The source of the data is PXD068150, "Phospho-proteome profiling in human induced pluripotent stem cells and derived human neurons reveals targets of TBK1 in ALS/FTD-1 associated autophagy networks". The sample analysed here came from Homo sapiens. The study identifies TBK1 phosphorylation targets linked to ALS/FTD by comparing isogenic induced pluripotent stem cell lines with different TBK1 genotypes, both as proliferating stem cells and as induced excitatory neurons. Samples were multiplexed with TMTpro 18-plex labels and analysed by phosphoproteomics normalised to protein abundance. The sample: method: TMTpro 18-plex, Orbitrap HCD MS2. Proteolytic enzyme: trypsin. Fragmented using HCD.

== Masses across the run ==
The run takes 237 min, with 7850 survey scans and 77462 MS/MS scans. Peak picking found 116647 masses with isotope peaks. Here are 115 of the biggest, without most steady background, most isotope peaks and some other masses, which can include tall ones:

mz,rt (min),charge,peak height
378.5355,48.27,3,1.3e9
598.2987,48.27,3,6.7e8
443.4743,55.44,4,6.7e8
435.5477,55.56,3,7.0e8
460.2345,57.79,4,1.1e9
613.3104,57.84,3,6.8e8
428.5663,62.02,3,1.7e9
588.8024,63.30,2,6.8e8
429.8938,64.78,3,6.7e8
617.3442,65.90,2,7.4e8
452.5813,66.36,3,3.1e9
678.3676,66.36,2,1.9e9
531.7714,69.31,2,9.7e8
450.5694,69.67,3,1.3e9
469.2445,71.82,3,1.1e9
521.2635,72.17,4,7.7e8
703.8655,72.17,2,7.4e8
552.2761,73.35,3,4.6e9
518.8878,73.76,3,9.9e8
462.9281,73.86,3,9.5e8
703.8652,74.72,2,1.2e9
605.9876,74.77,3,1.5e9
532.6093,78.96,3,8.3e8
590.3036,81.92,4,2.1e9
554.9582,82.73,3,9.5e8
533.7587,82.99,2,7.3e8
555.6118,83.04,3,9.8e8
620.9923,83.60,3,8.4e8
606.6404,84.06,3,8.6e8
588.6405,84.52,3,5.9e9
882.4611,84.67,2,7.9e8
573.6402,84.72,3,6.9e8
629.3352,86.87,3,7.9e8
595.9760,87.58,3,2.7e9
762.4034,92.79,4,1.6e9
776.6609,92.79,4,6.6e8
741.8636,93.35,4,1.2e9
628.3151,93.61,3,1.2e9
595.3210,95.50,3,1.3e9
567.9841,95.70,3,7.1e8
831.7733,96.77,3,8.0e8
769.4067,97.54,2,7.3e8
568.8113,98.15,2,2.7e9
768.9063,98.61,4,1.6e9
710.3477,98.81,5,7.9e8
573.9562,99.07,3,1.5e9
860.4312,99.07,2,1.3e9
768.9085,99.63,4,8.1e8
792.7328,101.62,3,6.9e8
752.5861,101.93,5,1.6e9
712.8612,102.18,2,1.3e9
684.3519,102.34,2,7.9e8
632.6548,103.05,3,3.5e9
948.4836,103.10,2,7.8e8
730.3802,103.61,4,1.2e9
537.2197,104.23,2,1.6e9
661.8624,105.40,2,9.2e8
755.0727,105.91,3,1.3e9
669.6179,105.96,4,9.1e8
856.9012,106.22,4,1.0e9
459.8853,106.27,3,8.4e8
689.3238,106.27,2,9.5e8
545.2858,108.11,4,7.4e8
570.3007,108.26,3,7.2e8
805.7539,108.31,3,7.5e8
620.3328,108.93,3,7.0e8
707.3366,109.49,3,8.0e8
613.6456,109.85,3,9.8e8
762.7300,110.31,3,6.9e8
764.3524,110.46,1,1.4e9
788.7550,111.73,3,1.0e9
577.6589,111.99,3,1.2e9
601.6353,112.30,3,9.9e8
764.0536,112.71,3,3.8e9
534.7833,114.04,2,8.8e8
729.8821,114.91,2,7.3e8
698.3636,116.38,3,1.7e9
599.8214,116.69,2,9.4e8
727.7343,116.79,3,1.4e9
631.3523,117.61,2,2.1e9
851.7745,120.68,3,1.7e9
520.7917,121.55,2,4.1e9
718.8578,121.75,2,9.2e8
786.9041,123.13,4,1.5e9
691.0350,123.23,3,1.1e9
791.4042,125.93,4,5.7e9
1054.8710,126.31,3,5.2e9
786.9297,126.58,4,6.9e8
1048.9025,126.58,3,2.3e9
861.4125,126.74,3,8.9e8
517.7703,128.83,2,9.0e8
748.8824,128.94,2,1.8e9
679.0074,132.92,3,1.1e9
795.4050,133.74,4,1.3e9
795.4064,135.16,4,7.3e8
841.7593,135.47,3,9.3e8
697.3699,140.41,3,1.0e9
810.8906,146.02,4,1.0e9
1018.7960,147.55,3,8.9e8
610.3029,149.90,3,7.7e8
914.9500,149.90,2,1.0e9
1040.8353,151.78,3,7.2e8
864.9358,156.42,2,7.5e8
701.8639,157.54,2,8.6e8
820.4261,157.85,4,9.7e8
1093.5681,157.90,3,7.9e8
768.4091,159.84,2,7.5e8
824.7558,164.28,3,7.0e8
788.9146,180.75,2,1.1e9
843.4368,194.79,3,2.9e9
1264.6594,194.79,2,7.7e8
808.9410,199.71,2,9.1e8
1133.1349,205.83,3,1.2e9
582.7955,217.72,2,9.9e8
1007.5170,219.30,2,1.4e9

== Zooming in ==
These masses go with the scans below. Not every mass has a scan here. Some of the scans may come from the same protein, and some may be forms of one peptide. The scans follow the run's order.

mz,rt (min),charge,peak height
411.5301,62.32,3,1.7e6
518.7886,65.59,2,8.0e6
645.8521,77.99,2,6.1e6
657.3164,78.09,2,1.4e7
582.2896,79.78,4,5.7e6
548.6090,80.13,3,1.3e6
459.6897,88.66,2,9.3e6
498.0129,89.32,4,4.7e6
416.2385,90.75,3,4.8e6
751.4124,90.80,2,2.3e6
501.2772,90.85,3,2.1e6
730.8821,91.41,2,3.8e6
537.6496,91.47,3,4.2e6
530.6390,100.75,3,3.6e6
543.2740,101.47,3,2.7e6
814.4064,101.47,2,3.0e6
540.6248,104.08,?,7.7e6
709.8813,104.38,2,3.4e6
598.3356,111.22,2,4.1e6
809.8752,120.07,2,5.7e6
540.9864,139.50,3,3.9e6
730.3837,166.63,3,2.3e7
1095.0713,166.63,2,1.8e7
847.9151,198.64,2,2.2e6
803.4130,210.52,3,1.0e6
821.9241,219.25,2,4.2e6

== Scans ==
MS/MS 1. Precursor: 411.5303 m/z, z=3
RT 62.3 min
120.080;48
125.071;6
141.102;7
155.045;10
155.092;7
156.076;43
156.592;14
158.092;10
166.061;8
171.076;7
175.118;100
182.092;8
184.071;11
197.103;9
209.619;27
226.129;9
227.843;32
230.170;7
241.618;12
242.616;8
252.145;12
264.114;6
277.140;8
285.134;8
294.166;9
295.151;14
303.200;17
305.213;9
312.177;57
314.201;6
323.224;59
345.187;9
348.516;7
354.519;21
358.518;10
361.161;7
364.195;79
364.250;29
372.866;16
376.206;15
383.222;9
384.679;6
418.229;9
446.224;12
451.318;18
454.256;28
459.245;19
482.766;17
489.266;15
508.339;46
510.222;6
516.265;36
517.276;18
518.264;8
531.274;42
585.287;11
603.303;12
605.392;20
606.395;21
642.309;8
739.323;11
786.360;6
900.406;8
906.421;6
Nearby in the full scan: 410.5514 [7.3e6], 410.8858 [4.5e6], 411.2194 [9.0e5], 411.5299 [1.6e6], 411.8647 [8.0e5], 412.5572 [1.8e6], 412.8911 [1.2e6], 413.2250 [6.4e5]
Best hit: (tmtpro)-TS(ph)GSGFHR - uncertain; alternatively (tmtpro)-T(ph)SGSGFHR - uncertain; alternatively (tmtpro)-TSGS(ph)GFHR - outside chance
From: Pre-mRNA-splicing regulator WTAP (WTAP, Q15007)
Fragment ions, taking the likeliest candidate: {"175.118": "y1", "312.177": "y2", "120.080": "immonium F", "516.265": "y4", "459.245": "y3", "295.151": "y2-NH3", "156.592": "y2 2+", "603.303": "y5", "585.287": "y5-H2O", "158.092": "y1-NH3", "305.213": "whole tag", "294.166": "y2-H2O", "642.309": "y6-H2O"}

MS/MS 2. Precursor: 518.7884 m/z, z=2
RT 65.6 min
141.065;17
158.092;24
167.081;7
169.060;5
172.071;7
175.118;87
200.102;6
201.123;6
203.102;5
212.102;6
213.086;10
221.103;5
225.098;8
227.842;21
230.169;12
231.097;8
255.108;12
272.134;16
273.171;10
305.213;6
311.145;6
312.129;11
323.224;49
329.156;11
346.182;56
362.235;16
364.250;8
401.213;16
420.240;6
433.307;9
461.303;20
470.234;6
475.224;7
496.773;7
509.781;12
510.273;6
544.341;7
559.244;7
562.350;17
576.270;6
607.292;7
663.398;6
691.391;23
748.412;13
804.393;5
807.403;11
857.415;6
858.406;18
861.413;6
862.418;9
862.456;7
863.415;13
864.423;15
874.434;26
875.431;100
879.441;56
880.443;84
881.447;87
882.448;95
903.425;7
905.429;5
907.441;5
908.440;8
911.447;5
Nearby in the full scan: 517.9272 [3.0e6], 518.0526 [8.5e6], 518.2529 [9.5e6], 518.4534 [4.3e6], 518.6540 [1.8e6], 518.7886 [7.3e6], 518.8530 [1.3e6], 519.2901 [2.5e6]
Best hit: (tmtpro)-GVTEGNR - secure
From: SPATS2-like protein (SPATS2L, Q9NUQ6)
Fragment ions: {"175.118": "y1", "346.182": "y3", "158.092": "y1-NH3", "691.391": "b4", "461.303": "b2", "562.350": "b3", "362.235": "b1", "272.134": "y2-NH3", "748.412": "b5", "509.781": "prec-H2O 2+", "329.156": "y3-NH3", "433.307": "a2", "544.341": "b3-H2O", "559.244": "y5-NH3", "862.456": "b6", "475.224": "y4", "576.270": "y5", "305.213": "whole tag", "510.273": "prec-NH3 2+", "663.398": "a4"}

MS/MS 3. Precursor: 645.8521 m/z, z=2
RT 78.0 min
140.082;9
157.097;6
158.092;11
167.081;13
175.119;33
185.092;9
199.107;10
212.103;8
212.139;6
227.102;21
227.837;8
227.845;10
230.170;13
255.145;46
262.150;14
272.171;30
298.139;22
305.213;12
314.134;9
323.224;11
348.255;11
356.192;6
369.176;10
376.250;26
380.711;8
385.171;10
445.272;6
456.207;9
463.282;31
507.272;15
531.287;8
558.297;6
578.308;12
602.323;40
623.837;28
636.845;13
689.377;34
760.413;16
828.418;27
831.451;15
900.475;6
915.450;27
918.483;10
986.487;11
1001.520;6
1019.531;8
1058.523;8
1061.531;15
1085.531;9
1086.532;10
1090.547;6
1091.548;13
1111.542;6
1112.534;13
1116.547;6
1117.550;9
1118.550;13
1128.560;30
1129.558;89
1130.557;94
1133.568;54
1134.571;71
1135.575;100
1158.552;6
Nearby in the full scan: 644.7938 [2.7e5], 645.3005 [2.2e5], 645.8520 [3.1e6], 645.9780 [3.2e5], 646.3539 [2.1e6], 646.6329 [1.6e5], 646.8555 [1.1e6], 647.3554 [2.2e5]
Best hit: (tmtpro)-ASPEAASTPR - secure
From: Protein PML (PML, P29590)
Fragment ions: {"255.145": "y2-NH3", "602.323": "y6", "689.377": "b4", "175.119": "y1", "463.282": "b2", "272.171": "y2", "828.418": "y8", "915.450": "y9", "376.250": "b1", "298.139": "PEA internal", "760.413": "b5", "831.451": "b6", "636.845": "prec-H2O 2+", "305.213": "whole tag", "348.255": "a1", "158.092": "y1-NH3", "369.176": "PEAA internal", "385.171": "SPEA internal", "918.483": "b7", "314.134": "SPE internal", "456.207": "PEAAS internal", "531.287": "y5", "1019.531": "b8", "1001.520": "b8-H2O", "356.192": "y3-NH3", "900.475": "b7-H2O", "445.272": "b2-H2O"}

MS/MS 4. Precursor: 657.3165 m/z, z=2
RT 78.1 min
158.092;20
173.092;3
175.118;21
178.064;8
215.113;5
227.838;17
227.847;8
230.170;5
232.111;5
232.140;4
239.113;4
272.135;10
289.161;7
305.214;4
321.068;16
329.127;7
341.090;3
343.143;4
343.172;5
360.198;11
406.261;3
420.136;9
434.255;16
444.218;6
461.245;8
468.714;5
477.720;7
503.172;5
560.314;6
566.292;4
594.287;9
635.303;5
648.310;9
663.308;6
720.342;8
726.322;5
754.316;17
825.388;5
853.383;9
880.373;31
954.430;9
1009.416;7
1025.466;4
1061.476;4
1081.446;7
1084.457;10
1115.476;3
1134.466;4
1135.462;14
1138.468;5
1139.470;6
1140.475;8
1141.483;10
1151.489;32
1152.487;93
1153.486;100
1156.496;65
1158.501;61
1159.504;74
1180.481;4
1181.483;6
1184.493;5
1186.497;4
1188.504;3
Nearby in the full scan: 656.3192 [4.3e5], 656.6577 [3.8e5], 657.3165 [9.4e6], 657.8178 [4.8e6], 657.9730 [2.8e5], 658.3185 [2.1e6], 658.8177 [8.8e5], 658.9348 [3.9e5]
Best hit: (tmtpro)-EC(cam)C(cam)VTAGGR - secure
From: U3 small nucleolar RNA-interacting protein 2 (RRP9, O43818)
Fragment ions: {"880.373": "y8", "175.118": "y1", "158.092": "y1-NH3", "754.316": "b3", "434.255": "b1", "360.198": "y4", "272.135": "y3-NH3", "420.136": "C(cam)C(cam)V internal", "853.383": "b4", "954.430": "b5", "648.310": "prec-H2O 2+", "594.287": "b2", "720.342": "y7", "461.245": "y5", "289.161": "y3", "560.314": "y6", "444.218": "y5-NH3", "726.322": "a3", "215.113": "y2-NH3", "343.172": "y4-NH3", "825.388": "a4", "1025.466": "b6", "232.140": "y2", "305.214": "whole tag", "566.292": "a2", "406.261": "a1"}

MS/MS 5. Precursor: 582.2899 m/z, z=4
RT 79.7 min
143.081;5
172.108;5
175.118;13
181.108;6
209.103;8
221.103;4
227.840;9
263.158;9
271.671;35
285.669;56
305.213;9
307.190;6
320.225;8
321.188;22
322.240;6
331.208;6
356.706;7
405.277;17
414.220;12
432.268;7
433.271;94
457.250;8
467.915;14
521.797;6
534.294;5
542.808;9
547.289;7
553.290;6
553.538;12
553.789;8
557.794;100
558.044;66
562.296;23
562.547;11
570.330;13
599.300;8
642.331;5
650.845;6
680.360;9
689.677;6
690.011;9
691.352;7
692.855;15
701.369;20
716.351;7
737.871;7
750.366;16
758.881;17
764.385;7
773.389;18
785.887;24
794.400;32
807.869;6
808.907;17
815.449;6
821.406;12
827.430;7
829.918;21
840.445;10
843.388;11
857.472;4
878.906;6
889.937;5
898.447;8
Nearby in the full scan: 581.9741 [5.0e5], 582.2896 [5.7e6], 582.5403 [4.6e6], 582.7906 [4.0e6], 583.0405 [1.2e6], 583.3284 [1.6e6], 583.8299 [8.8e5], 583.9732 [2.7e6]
Best hit: (tmtpro)-QHAADTSEARPFRGS(ph)VGR - secure
From: SPATS2-like protein (SPATS2L, Q9NUQ6)
Fragment ions: {"557.794": "prec-H3PO4 4+", "433.271": "b1", "558.044": "prec-H3PO4 4+ 13C", "285.669": "b2 2+", "794.400": "y15-H3PO4 2+", "321.188": "b3 2+", "829.918": "y16-H3PO4 2+", "701.369": "y13-H3PO4 2+", "405.277": "a1", "758.881": "y14-H3PO4 2+", "175.118": "y1", "570.330": "b2", "414.220": "b5 2+", "843.388": "y15 2+", "305.213": "whole tag", "542.808": "y10-H3PO4 2+", "209.103": "HA internal", "457.250": "y5-H3PO4", "898.447": "y17-H3PO4 2+", "356.706": "b4 2+", "827.430": "b5", "650.845": "y12-H3PO4 2+", "878.906": "y16 2+", "181.108": "HA-CO internal", "331.208": "y3", "807.869": "y14 2+", "143.081": "AA internal", "857.472": "y8-H3PO4"}

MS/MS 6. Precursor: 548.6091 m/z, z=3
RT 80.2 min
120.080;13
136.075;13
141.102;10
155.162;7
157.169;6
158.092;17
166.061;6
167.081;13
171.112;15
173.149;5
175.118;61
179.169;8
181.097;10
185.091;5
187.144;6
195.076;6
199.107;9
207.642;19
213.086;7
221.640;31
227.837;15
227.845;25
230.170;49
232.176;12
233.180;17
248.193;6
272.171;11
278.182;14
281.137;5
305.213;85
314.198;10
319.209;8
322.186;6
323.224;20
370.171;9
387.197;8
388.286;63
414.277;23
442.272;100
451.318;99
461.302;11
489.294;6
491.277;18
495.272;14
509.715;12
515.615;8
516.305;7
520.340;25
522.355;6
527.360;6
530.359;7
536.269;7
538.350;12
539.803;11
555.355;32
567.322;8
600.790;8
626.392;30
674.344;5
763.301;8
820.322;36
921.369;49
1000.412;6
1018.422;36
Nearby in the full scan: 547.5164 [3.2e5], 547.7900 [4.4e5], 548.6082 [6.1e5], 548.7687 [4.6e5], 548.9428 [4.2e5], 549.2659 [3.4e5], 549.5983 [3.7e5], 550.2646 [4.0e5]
Best hit: (tmtpro)-HLAPTGSEC(cam)PDR - secure
From: Polyadenylate-binding protein 4 (PABPC4, Q13310)
Fragment ions: {"442.272": "b1", "305.213": "whole tag", "175.118": "y1", "921.369": "y8", "1018.422": "y9", "820.322": "y7", "555.355": "b2", "221.640": "b1 2+", "626.392": "b3", "414.277": "a1", "158.092": "y1-NH3", "278.182": "b2 2+", "509.715": "y9 2+", "370.171": "y3-NH3", "763.301": "y6", "387.197": "y3", "527.360": "a2", "1000.412": "y9-H2O"}

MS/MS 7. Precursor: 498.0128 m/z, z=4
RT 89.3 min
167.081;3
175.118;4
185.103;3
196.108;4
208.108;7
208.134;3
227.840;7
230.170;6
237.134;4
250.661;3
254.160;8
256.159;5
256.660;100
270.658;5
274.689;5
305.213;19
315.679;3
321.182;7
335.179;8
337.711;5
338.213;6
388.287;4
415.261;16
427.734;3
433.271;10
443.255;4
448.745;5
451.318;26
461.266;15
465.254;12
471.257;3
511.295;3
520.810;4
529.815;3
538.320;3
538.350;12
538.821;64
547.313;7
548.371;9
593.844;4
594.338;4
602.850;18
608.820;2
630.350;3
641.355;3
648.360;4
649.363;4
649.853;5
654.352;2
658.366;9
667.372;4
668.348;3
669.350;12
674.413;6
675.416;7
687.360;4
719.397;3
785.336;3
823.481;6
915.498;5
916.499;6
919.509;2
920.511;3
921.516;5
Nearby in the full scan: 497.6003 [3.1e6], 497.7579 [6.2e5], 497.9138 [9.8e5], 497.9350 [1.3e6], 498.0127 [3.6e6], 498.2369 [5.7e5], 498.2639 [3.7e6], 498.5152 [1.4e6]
Best hit: (tmtpro)-SS(ph)PEQPRPSTSK(tmtpro) - favoured; alternatively (tmtpro)-S(ph)SPEQPRPSTSK(tmtpro) - outside chance
From: Protein PML (PML, P29590)
Fragment ions, taking the likeliest candidate: {"538.821": "y7 2+", "451.318": "y1", "305.213": "whole tag", "602.850": "y8 2+", "461.266": "b2-H3PO4", "538.350": "y2", "658.366": "y9-H2O 2+", "823.481": "y5", "594.338": "y8-NH3 2+", "667.372": "y9 2+", "687.360": "b4-H3PO4", "593.844": "y8-H2O 2+", "785.336": "b4", "529.815": "y7-H2O 2+"}

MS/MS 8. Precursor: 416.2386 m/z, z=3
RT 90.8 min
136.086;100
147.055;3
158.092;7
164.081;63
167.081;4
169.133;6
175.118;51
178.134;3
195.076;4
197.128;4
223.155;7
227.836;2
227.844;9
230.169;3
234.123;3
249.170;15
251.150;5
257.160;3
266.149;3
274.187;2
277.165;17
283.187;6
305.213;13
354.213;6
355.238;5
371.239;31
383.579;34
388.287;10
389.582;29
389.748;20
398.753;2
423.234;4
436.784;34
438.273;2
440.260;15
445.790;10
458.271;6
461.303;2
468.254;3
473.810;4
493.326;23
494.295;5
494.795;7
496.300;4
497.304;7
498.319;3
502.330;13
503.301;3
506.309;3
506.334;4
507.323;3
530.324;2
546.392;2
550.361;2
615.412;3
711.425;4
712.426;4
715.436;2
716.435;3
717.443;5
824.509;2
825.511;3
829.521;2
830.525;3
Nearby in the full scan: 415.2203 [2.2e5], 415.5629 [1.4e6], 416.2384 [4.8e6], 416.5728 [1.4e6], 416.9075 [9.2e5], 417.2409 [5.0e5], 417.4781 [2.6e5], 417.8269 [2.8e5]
Best hit: unidentified

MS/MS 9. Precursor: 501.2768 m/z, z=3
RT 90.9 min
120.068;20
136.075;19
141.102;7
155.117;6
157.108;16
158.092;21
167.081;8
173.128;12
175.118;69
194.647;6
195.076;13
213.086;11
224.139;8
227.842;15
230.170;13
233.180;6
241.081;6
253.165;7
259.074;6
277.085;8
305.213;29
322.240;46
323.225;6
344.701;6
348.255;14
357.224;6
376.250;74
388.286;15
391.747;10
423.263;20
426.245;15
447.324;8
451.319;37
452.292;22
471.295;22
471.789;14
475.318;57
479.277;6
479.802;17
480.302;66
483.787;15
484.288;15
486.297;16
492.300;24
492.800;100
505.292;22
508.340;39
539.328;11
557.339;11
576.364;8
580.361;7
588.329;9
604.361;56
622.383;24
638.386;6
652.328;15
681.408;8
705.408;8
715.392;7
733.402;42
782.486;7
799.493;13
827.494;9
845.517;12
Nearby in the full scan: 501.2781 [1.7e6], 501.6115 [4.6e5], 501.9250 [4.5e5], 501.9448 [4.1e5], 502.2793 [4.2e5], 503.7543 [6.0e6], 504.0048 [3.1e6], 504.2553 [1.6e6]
Best hit: (tmtpro)-AVEEM(ox)NGK(tmtpro) - secure
From: Polyadenylate-binding protein 4 (PABPC4, Q13310)
Fragment ions: {"376.250": "b1", "475.318": "b2", "604.361": "b3", "733.402": "b4", "508.340": "y2", "451.319": "y1", "305.213": "whole tag", "622.383": "y3", "348.255": "a1", "447.324": "a2", "705.408": "a4", "576.364": "a3", "715.392": "b4-H2O"}

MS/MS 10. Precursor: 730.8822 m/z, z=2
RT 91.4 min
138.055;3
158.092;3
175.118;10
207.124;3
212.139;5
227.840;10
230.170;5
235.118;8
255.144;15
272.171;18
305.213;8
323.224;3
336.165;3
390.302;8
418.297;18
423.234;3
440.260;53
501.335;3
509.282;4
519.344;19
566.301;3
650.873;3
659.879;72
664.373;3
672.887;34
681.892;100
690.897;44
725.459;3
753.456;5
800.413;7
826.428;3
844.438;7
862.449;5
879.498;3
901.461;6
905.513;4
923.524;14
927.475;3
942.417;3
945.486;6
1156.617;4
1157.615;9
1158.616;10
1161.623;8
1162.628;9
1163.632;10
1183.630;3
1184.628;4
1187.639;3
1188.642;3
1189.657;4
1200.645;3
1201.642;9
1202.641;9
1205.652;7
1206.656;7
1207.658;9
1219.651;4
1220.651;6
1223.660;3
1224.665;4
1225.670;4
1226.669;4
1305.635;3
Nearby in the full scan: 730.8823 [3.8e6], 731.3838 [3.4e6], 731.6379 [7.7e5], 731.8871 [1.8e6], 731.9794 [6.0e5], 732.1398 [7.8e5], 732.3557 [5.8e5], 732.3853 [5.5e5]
Best hit: (tmtpro)-ITPHTS(ph)PAPR - favoured; alternatively (tmtpro)-ITPHT(ph)SPAPR - outside chance
From: PAN2-PAN3 deadenylation complex subunit PAN3 (PAN3, Q58A45)
Fragment ions, taking the likeliest candidate: {"681.892": "prec-H3PO4 2+", "440.260": "y4", "519.344": "b2", "272.171": "y2", "418.297": "b1", "255.144": "y2-NH3", "923.524": "b6-H3PO4", "175.118": "y1", "390.302": "a1", "235.118": "PH internal", "305.213": "whole tag", "844.438": "y8-H3PO4", "945.486": "y9-H3PO4", "753.456": "b4", "509.282": "y5-H3PO4", "501.335": "b2-H2O", "207.124": "PH-CO internal", "942.417": "y8", "725.459": "a4", "336.165": "TPH internal", "423.234": "y4-NH3", "158.092": "y1-NH3"}

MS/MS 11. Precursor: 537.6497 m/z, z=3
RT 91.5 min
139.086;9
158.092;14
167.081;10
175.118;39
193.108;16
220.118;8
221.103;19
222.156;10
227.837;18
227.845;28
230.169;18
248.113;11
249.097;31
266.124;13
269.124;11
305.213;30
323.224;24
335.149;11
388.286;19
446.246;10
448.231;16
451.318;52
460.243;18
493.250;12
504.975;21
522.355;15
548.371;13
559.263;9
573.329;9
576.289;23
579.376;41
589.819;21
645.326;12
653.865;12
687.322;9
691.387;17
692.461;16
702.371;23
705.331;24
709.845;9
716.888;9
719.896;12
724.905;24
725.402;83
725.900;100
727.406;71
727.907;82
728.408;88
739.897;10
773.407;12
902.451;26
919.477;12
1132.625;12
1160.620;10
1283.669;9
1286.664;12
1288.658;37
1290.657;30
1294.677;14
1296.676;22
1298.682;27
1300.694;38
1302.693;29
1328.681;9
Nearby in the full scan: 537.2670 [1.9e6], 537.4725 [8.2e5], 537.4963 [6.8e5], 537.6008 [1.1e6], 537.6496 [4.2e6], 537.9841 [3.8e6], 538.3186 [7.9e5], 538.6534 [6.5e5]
Best hit: (tmtpro)-EREAELGAK(tmtpro) - secure
From: Polyadenylate-binding protein 4 (PABPC4, Q13310)
Fragment ions: {"451.318": "y1", "579.376": "y3", "305.213": "whole tag", "902.451": "b5-NH3", "702.371": "b3-NH3", "460.243": "b5 2+", "692.461": "y4", "522.355": "y2", "773.407": "b4-NH3", "1132.625": "a8", "919.477": "b5", "1160.620": "b8", "573.329": "b2-NH3"}

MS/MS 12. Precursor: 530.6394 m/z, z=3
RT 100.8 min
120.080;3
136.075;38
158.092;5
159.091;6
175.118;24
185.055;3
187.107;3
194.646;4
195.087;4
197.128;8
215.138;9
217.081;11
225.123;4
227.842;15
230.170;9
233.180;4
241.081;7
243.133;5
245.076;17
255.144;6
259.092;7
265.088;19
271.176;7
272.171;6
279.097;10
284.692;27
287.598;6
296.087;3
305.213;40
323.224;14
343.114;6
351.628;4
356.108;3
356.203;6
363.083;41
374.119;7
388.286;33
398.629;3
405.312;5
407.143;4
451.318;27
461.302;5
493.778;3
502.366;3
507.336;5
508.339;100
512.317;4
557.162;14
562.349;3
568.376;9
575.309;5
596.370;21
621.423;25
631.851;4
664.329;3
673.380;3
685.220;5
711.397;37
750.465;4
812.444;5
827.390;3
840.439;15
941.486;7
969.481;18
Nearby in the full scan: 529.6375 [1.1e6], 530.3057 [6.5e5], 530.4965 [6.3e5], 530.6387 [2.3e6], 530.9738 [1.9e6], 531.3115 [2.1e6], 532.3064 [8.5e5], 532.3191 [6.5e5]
Best hit: K(tmtpro)YDEELGK(tmtpro) - probable
From: SPATS2-like protein (SPATS2L, Q9NUQ6)
Fragment ions: {"508.339": "y2", "305.213": "whole tag", "136.075": "immonium Y", "711.397": "b3", "451.318": "y1", "621.423": "y3", "596.370": "b2", "969.481": "b5", "245.076": "DE internal", "840.439": "b4", "217.081": "DE-CO internal", "279.097": "YD internal", "568.376": "a2", "215.138": "EL-CO internal", "941.486": "a5", "241.081": "EE-H2O internal", "259.092": "EE internal", "374.119": "DEE internal", "356.203": "b3 2+", "405.312": "a1", "243.133": "EL internal", "812.444": "a4", "750.465": "y4", "225.123": "EL-H2O internal", "356.108": "DEE-H2O internal"}

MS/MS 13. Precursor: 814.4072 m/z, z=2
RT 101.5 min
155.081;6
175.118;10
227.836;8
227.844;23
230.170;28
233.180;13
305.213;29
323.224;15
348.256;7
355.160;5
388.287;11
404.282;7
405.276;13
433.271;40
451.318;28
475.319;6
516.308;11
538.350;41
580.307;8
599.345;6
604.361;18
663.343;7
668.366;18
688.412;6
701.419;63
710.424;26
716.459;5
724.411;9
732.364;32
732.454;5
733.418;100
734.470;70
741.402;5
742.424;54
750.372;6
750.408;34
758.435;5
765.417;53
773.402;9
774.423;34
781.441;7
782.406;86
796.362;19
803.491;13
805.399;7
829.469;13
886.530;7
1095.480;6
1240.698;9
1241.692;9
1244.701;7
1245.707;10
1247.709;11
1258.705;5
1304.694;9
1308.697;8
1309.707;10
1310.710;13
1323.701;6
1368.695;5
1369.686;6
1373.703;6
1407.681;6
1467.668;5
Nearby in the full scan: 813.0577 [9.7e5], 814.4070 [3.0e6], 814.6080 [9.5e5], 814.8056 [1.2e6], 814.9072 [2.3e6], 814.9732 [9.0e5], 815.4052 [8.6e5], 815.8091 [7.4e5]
Best hit: (tmtpro)-QM(ox)M(ox)S(ph)PVSK(tmtpro) - secure
From: Angiomotin-like protein 1 (AMOTL1, Q8IY63)
Fragment ions: {"782.406": "prec-CH4SO 2+", "734.470": "y4", "765.417": "prec-H3PO4 2+", "538.350": "y2", "433.271": "b1", "305.213": "whole tag", "451.318": "y1", "796.362": "b4-H3PO4", "405.276": "a1", "803.491": "y5-H3PO4", "516.308": "b2-CH4SO", "580.307": "b2", "663.343": "b3-CH4SO", "805.399": "prec-H2O 2+", "716.459": "y4-H2O"}

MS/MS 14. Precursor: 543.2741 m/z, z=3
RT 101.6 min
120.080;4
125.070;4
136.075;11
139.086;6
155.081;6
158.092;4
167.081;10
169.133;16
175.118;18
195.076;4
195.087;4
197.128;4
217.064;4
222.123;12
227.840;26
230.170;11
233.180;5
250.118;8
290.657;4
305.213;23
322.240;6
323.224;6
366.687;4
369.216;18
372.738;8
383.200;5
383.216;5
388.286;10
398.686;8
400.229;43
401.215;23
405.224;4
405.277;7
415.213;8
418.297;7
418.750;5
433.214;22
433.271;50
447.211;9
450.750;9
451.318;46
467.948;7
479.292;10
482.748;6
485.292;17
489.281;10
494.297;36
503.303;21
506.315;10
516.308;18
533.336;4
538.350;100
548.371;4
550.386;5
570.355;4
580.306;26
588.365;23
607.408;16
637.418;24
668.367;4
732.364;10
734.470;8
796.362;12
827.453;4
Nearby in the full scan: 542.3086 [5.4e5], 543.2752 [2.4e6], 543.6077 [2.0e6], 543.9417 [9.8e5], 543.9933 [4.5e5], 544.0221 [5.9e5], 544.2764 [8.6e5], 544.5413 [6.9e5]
The same neutral mass as scan 13, at another charge and at about the same time. Recurring here: that scan's b1, b2, y1, y2 and y4.
Best hit: (tmtpro)-QM(ox)M(ox)S(ph)PVSK(tmtpro) - secure
From: Angiomotin-like protein 1 (AMOTL1, Q8IY63)
Fragment ions: {"538.350": "y2", "433.271": "b1", "451.318": "y1", "580.306": "b2", "637.418": "y3", "305.213": "whole tag", "516.308": "b2-CH4SO", "796.362": "b4-H3PO4", "734.470": "y4", "405.277": "a1"}

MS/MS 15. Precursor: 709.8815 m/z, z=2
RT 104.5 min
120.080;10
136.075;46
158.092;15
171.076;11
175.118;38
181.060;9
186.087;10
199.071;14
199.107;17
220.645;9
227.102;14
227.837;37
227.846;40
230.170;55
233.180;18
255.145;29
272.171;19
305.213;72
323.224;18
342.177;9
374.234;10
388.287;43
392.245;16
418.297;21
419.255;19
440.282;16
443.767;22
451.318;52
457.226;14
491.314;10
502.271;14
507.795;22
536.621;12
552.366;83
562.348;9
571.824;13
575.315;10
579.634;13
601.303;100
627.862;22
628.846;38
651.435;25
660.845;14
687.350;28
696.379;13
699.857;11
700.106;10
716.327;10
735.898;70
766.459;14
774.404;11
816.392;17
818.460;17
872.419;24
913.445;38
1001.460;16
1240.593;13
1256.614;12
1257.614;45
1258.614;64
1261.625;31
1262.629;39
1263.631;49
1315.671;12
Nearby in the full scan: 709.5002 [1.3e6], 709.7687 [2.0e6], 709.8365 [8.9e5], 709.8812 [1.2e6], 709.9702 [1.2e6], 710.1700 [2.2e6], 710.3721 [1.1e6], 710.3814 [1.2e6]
Best hit: (tmtpro)-LEGVDGGQSPR - secure
From: Eukaryotic elongation factor 2 kinase (EEF2K, O00418)
Fragment ions: {"601.303": "y6", "305.213": "whole tag", "175.118": "y1", "255.145": "y2-NH3", "872.419": "y9", "418.297": "b1", "272.171": "y2", "818.460": "b5", "1001.460": "y10", "158.092": "y1-NH3", "716.327": "y7", "342.177": "y3-NH3"}

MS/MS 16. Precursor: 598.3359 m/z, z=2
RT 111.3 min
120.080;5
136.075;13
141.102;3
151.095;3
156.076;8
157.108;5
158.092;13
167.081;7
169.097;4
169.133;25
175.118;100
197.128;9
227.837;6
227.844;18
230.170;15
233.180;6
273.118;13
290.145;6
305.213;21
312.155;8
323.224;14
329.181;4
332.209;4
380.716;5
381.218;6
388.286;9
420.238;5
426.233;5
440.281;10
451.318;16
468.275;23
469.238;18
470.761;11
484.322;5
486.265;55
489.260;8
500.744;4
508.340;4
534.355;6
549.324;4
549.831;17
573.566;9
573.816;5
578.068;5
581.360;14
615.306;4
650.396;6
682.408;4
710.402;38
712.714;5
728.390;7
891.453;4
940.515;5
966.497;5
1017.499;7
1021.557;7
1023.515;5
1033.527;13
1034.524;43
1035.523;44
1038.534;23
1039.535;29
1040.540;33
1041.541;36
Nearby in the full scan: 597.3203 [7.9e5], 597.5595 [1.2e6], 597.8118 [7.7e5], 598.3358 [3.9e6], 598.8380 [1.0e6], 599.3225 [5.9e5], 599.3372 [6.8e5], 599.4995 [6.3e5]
Best hit: (tmtpro)-YIEPVDR - secure
From: Eukaryotic elongation factor 2 kinase (EEF2K, O00418)
Fragment ions: {"175.118": "y1", "486.265": "y4", "710.402": "b3", "468.275": "b1", "305.213": "whole tag", "469.238": "y4-NH3", "581.360": "b2", "136.075": "immonium Y", "273.118": "y2-NH3", "158.092": "y1-NH3", "440.281": "a1", "312.155": "PVD internal", "1021.557": "b6", "728.390": "y6", "290.145": "y2", "157.108": "y1-H2O", "682.408": "a3", "615.306": "y5"}

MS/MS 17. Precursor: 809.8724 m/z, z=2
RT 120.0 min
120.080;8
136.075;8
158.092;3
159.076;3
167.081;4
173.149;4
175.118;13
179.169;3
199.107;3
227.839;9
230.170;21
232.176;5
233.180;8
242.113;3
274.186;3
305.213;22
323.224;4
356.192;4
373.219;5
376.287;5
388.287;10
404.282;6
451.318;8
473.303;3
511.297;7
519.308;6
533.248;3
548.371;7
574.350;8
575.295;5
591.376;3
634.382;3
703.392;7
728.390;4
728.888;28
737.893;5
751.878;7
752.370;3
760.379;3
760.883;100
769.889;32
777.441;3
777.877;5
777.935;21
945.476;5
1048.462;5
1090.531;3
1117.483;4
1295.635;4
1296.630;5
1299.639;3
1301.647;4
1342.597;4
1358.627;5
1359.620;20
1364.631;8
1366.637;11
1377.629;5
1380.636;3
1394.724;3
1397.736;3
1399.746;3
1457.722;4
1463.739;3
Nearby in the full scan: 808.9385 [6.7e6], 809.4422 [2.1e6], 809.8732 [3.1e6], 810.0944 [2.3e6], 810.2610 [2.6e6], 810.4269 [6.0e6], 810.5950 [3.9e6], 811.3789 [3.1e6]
Best hit: (tmtpro)-VS(ph)QC(cam)NLC(cam)PTR - secure
From: SPATS2-like protein (SPATS2L, Q9NUQ6)
Fragment ions: {"760.883": "prec-H3PO4 2+", "305.213": "whole tag", "175.118": "y1", "404.282": "b1", "373.219": "y3", "1048.462": "y8", "376.287": "a1", "356.192": "y3-NH3", "1117.483": "y9-H3PO4", "473.303": "b2-H3PO4", "760.379": "y6", "158.092": "y1-NH3", "533.248": "y4"}

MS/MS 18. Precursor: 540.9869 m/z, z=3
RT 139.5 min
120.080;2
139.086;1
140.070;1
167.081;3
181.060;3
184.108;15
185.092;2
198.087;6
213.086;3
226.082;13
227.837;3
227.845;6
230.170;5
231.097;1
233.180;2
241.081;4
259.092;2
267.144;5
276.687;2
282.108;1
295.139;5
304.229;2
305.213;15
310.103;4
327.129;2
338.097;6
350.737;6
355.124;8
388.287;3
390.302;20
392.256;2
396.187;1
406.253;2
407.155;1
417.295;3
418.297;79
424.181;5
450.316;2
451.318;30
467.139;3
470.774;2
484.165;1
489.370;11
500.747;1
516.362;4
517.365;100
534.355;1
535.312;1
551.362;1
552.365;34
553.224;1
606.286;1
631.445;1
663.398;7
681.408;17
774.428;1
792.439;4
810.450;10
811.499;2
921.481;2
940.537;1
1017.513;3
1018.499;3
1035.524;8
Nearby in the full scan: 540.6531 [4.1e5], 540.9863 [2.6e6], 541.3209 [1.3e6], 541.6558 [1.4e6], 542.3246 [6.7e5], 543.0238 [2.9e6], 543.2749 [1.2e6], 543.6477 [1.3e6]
Best hit: unassigned

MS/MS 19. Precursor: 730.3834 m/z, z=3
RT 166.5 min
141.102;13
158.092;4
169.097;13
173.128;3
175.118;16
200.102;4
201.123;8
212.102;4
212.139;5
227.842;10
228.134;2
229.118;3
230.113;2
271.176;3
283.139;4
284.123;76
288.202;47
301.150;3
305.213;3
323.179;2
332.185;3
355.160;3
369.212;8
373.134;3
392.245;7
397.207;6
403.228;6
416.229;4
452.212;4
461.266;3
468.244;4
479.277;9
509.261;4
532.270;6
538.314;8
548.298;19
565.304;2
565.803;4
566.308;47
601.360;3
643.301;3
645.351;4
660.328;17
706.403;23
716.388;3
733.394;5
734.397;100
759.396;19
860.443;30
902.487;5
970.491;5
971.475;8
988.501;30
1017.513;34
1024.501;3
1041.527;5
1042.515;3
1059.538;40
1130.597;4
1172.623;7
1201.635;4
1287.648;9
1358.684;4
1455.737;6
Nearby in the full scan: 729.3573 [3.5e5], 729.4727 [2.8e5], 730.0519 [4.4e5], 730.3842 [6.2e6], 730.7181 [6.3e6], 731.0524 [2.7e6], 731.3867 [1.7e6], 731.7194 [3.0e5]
Best hit: (tmtpro)-SSSPAPADIAQTVQEDLR - secure
From: Ras GTPase-activating protein-binding protein 1 (G3BP1, Q13283)
Fragment ions: {"734.397": "b5", "284.123": "PAD internal", "566.308": "b3", "288.202": "y2", "1059.538": "y9", "1017.513": "b8", "860.443": "y7", "988.501": "y8", "706.403": "a5", "548.298": "b3-H2O", "759.396": "y6", "660.328": "y5", "175.118": "y1", "169.097": "PA internal", "141.102": "PA-CO internal", "479.277": "b2", "1287.648": "y11", "971.475": "y8-NH3", "201.123": "TV internal", "538.314": "a3", "1172.623": "y10", "392.245": "b1", "532.270": "y4", "1455.737": "y13", "403.228": "y3", "397.207": "PADI internal", "970.491": "y8-H2O", "1041.527": "y9-H2O", "902.487": "b7", "452.212": "PAPAD internal", "1130.597": "b9", "158.092": "y1-NH3", "1358.684": "y12", "200.102": "AQ internal", "212.102": "QT-H2O internal", "1201.635": "b10", "468.244": "PADIA internal", "283.139": "AQT-H2O internal", "645.351": "b4-H2O", "1042.515": "y9-NH3", "643.301": "y5-NH3", "271.176": "y2-NH3", "229.118": "DI internal", "461.266": "b2-H2O", "173.128": "TV-CO internal", "716.388": "b5-H2O", "305.213": "whole tag", "373.134": "QED internal", "355.160": "APAD internal", "301.150": "AQT internal", "230.113": "QT internal", "228.134": "VQ internal"}

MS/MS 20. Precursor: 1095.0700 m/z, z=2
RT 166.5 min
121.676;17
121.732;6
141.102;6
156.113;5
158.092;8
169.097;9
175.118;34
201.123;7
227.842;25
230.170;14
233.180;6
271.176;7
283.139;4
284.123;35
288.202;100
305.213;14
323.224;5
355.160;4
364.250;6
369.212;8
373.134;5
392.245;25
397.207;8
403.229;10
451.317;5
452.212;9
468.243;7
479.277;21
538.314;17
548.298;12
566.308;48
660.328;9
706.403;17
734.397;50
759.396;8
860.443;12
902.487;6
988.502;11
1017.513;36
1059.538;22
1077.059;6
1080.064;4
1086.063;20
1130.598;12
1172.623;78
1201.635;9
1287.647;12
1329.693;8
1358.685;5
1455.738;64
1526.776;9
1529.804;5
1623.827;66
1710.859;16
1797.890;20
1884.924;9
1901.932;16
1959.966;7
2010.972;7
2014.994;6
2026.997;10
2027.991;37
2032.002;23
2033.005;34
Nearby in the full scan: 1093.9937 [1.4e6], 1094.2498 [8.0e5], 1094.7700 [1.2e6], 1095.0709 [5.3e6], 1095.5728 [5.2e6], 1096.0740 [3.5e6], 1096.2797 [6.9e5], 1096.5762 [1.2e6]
The same neutral mass as scan 19, at another charge and at about the same time. Shared peaks include scan 19's y6, y7, y8, y9, y10, y11, y12 and y13.
Best hit: (tmtpro)-SSSPAPADIAQTVQEDLR - secure
From: Ras GTPase-activating protein-binding protein 1 (G3BP1, Q13283)
Fragment ions: {"288.202": "y2", "1172.623": "y10", "1623.827": "y15", "1455.738": "y13", "734.397": "b5", "566.308": "b3", "1017.513": "b8", "284.123": "PAD internal", "175.118": "y1", "392.245": "b1", "1059.538": "y9", "479.277": "b2", "1797.890": "y17", "1086.063": "prec-H2O 2+", "538.314": "a3", "706.403": "a5", "1710.859": "y16", "1901.932": "b16", "305.213": "whole tag", "1287.647": "y11", "860.443": "y7", "1130.598": "b9", "548.298": "b3-H2O", "988.502": "y8", "403.229": "y3", "1526.776": "y14", "660.328": "y5", "1201.635": "b10", "452.212": "PAPAD internal", "169.097": "PA internal", "1884.924": "b16-NH3", "158.092": "y1-NH3", "397.207": "PADI internal", "759.396": "y6", "1329.693": "b11", "271.176": "y2-NH3", "468.243": "PADIA internal", "201.123": "TV internal", "902.487": "b7", "364.250": "a1", "141.102": "PA-CO internal", "1358.685": "y12", "1529.804": "b13", "373.134": "QED internal", "355.160": "APAD internal"}

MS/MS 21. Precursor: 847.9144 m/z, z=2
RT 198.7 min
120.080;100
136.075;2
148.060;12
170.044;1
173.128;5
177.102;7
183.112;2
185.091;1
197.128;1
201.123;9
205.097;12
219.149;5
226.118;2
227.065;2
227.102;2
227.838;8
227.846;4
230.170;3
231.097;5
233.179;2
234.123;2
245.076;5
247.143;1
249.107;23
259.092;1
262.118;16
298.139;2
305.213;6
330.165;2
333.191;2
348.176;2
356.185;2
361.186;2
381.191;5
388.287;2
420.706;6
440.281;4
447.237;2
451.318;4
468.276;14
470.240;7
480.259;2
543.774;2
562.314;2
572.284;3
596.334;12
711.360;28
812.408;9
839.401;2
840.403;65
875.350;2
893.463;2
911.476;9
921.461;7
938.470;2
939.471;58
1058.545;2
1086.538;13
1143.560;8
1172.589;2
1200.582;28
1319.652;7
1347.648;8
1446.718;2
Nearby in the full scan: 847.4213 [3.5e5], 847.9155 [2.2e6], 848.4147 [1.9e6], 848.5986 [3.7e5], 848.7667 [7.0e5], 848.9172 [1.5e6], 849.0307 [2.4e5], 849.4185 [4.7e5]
Best hit: (tmtpro)-YQDEVFGGFVTE - secure
From: Ras GTPase-activating protein-binding protein 1 (G3BP1, Q13283)
Fragment ions: {"120.080": "immonium F", "840.403": "b4", "939.471": "b5", "711.360": "b3", "1200.582": "b8", "249.107": "y2", "262.118": "FGG internal", "468.276": "b1", "1086.538": "b6", "596.334": "b2", "148.060": "y1", "205.097": "FG internal", "812.408": "a4", "911.476": "a5", "201.123": "VT internal", "1143.560": "b7", "1347.648": "b9", "921.461": "b5-H2O", "1319.652": "a9", "177.102": "FG-CO internal", "305.213": "whole tag", "173.128": "VT-CO internal", "219.149": "VF-CO internal", "231.097": "y2-H2O", "245.076": "DE internal", "440.281": "a1", "136.075": "immonium Y", "183.112": "VT-H2O internal", "330.165": "y3-H2O", "839.401": "prec-NH3 2+", "361.186": "VFGG internal", "1058.545": "a6", "1446.718": "b10", "348.176": "y3", "227.065": "DE-H2O internal", "1172.589": "a8", "247.143": "VF internal"}

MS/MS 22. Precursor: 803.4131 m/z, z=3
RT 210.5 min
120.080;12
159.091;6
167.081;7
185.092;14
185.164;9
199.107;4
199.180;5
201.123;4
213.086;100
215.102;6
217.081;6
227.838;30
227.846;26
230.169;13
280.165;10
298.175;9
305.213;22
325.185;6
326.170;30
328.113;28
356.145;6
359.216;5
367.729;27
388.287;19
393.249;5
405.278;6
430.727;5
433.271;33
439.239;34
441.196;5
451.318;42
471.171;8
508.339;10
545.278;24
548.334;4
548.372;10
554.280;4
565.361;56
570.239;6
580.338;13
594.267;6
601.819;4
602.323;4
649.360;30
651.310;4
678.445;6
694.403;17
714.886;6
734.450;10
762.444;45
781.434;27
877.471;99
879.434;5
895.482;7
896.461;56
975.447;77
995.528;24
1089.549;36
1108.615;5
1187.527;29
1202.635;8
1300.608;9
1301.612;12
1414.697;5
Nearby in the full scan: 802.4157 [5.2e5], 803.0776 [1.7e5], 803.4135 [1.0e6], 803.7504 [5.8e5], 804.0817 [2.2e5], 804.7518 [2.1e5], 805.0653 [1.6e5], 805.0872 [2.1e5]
Best hit: (tmtpro)-QFS(ph)IDPDLLVDSENK(tmtpro) - secure
From: Isoform 2 of Heat shock factor protein 2 (HSF2, Q03933-2)
Fragment ions: {"213.086": "DP internal", "877.471": "b5-H3PO4", "975.447": "b5", "896.461": "y5", "565.361": "y2", "762.444": "b4-H3PO4", "451.318": "y1", "1089.549": "b7-H3PO4", "433.271": "b1", "649.360": "b3-H3PO4", "326.170": "IDP internal", "1187.527": "b7", "328.113": "DPD internal", "781.434": "y4", "995.528": "y6", "305.213": "whole tag", "694.403": "y3", "185.092": "DP-CO internal", "580.338": "b2", "1301.612": "b8 13C", "120.080": "immonium F", "1300.608": "b8", "1202.635": "b8-H3PO4", "405.278": "a1", "217.081": "SE internal", "215.102": "VD internal", "1108.615": "y7", "879.434": "y5-NH3", "441.196": "IDPD internal", "548.334": "y2-NH3"}

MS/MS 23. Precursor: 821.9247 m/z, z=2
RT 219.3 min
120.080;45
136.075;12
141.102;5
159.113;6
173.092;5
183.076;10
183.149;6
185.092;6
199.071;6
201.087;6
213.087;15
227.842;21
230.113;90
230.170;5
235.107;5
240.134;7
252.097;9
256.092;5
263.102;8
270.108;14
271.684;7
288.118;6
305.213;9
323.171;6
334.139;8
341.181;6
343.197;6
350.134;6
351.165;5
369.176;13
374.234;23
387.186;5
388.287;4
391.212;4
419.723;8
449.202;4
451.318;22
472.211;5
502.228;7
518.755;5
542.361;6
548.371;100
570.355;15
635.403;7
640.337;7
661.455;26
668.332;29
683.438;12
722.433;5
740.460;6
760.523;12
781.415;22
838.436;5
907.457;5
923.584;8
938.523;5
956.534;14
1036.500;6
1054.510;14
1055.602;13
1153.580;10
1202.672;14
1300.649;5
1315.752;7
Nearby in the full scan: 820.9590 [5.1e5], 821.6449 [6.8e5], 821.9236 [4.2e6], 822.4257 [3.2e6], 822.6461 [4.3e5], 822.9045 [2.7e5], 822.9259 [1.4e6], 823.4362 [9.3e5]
Best hit: (tmtpro)-S(ph)PVIGSEVFLPN - secure
From: Protein PML (PML, P29590)
Fragment ions: {"230.113": "y2", "120.080": "immonium F", "668.332": "b3", "781.415": "b4", "213.087": "y2-NH3", "570.355": "b3-H3PO4", "1054.510": "b7", "956.534": "b7-H3PO4", "1202.672": "b9-H3PO4", "1055.602": "b8-H3PO4", "683.438": "b4-H3PO4", "1153.580": "b8", "305.213": "whole tag", "1315.752": "b10-H3PO4", "640.337": "a3", "343.197": "y3", "1036.500": "b7-H2O", "740.460": "b5-H3PO4", "838.436": "b5", "472.211": "b1", "1300.649": "b9", "907.457": "b6-H2O", "387.186": "IGSE internal"}

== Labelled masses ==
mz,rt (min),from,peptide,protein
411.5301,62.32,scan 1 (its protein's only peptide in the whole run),(tmtpro)-TS(ph)GSGFHR (site uncertain),WTAP (rests on one peptide)
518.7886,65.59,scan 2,(tmtpro)-GVTEGNR,SPATS2L
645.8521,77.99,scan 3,(tmtpro)-ASPEAASTPR,PML
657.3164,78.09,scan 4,(tmtpro)-EC(cam)C(cam)VTAGGR,RRP9
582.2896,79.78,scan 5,(tmtpro)-QHAADTSEARPFRGS(ph)VGR,SPATS2L
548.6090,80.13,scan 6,(tmtpro)-HLAPTGSEC(cam)PDR,PABPC4
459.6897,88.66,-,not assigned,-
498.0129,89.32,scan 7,(tmtpro)-SS(ph)PEQPRPSTSK(tmtpro) (site uncertain),PML
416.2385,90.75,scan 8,not assigned,-
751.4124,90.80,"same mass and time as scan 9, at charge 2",(tmtpro)-AVEEM(ox)NGK(tmtpro),PABPC4
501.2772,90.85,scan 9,(tmtpro)-AVEEM(ox)NGK(tmtpro),PABPC4
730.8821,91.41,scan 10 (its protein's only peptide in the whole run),(tmtpro)-ITPHTS(ph)PAPR (site uncertain),PAN3 (rests on one peptide)
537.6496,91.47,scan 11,(tmtpro)-EREAELGAK(tmtpro),PABPC4
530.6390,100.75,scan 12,K(tmtpro)YDEELGK(tmtpro),SPATS2L
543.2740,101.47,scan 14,(tmtpro)-QM(ox)M(ox)S(ph)PVSK(tmtpro),AMOTL1
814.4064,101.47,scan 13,(tmtpro)-QM(ox)M(ox)S(ph)PVSK(tmtpro),AMOTL1
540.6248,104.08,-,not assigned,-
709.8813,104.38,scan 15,(tmtpro)-LEGVDGGQSPR,EEF2K
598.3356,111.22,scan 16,(tmtpro)-YIEPVDR,EEF2K
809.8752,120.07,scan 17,(tmtpro)-VS(ph)QC(cam)NLC(cam)PTR,SPATS2L
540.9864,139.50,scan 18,not assigned,-
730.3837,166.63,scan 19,(tmtpro)-SSSPAPADIAQTVQEDLR,G3BP1
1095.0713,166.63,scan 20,(tmtpro)-SSSPAPADIAQTVQEDLR,G3BP1
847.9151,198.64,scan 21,(tmtpro)-YQDEVFGGFVTE,G3BP1
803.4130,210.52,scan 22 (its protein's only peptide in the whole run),(tmtpro)-QFS(ph)IDPDLLVDSENK(tmtpro),HSF2 (rests on one peptide)
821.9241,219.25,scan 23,(tmtpro)-S(ph)PVIGSEVFLPN,PML

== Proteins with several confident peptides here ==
- Scans 2, 5, 12 and 17: 4 peptides of SPATS2-like protein (SPATS2L, Q9NUQ6). These scans cover residues 146-152, 326-333 and 512-539 of its 558 residues.
- Scans 3, 7 and 23: 3 peptides of Protein PML (PML, P29590). These scans cover residues 402-411, 504-515 and 530-541 of its 882 residues.
- Scans 6, 9 and 11: 3 peptides of Polyadenylate-binding protein 4 (PABPC4, Q13310). These scans cover residues 178-186, 247-254 and 464-475 of its 644 residues.
- Scans 15 and 16: 2 peptides of Eukaryotic elongation factor 2 kinase (EEF2K, O00418). These scans cover residues 10-20 and 172-178 of its 725 residues.
- Scans 19, 20 and 21: 2 peptides of Ras GTPase-activating protein-binding protein 1 (G3BP1, Q13283). These scans cover residues 133-144 and 230-247 of its 466 residues.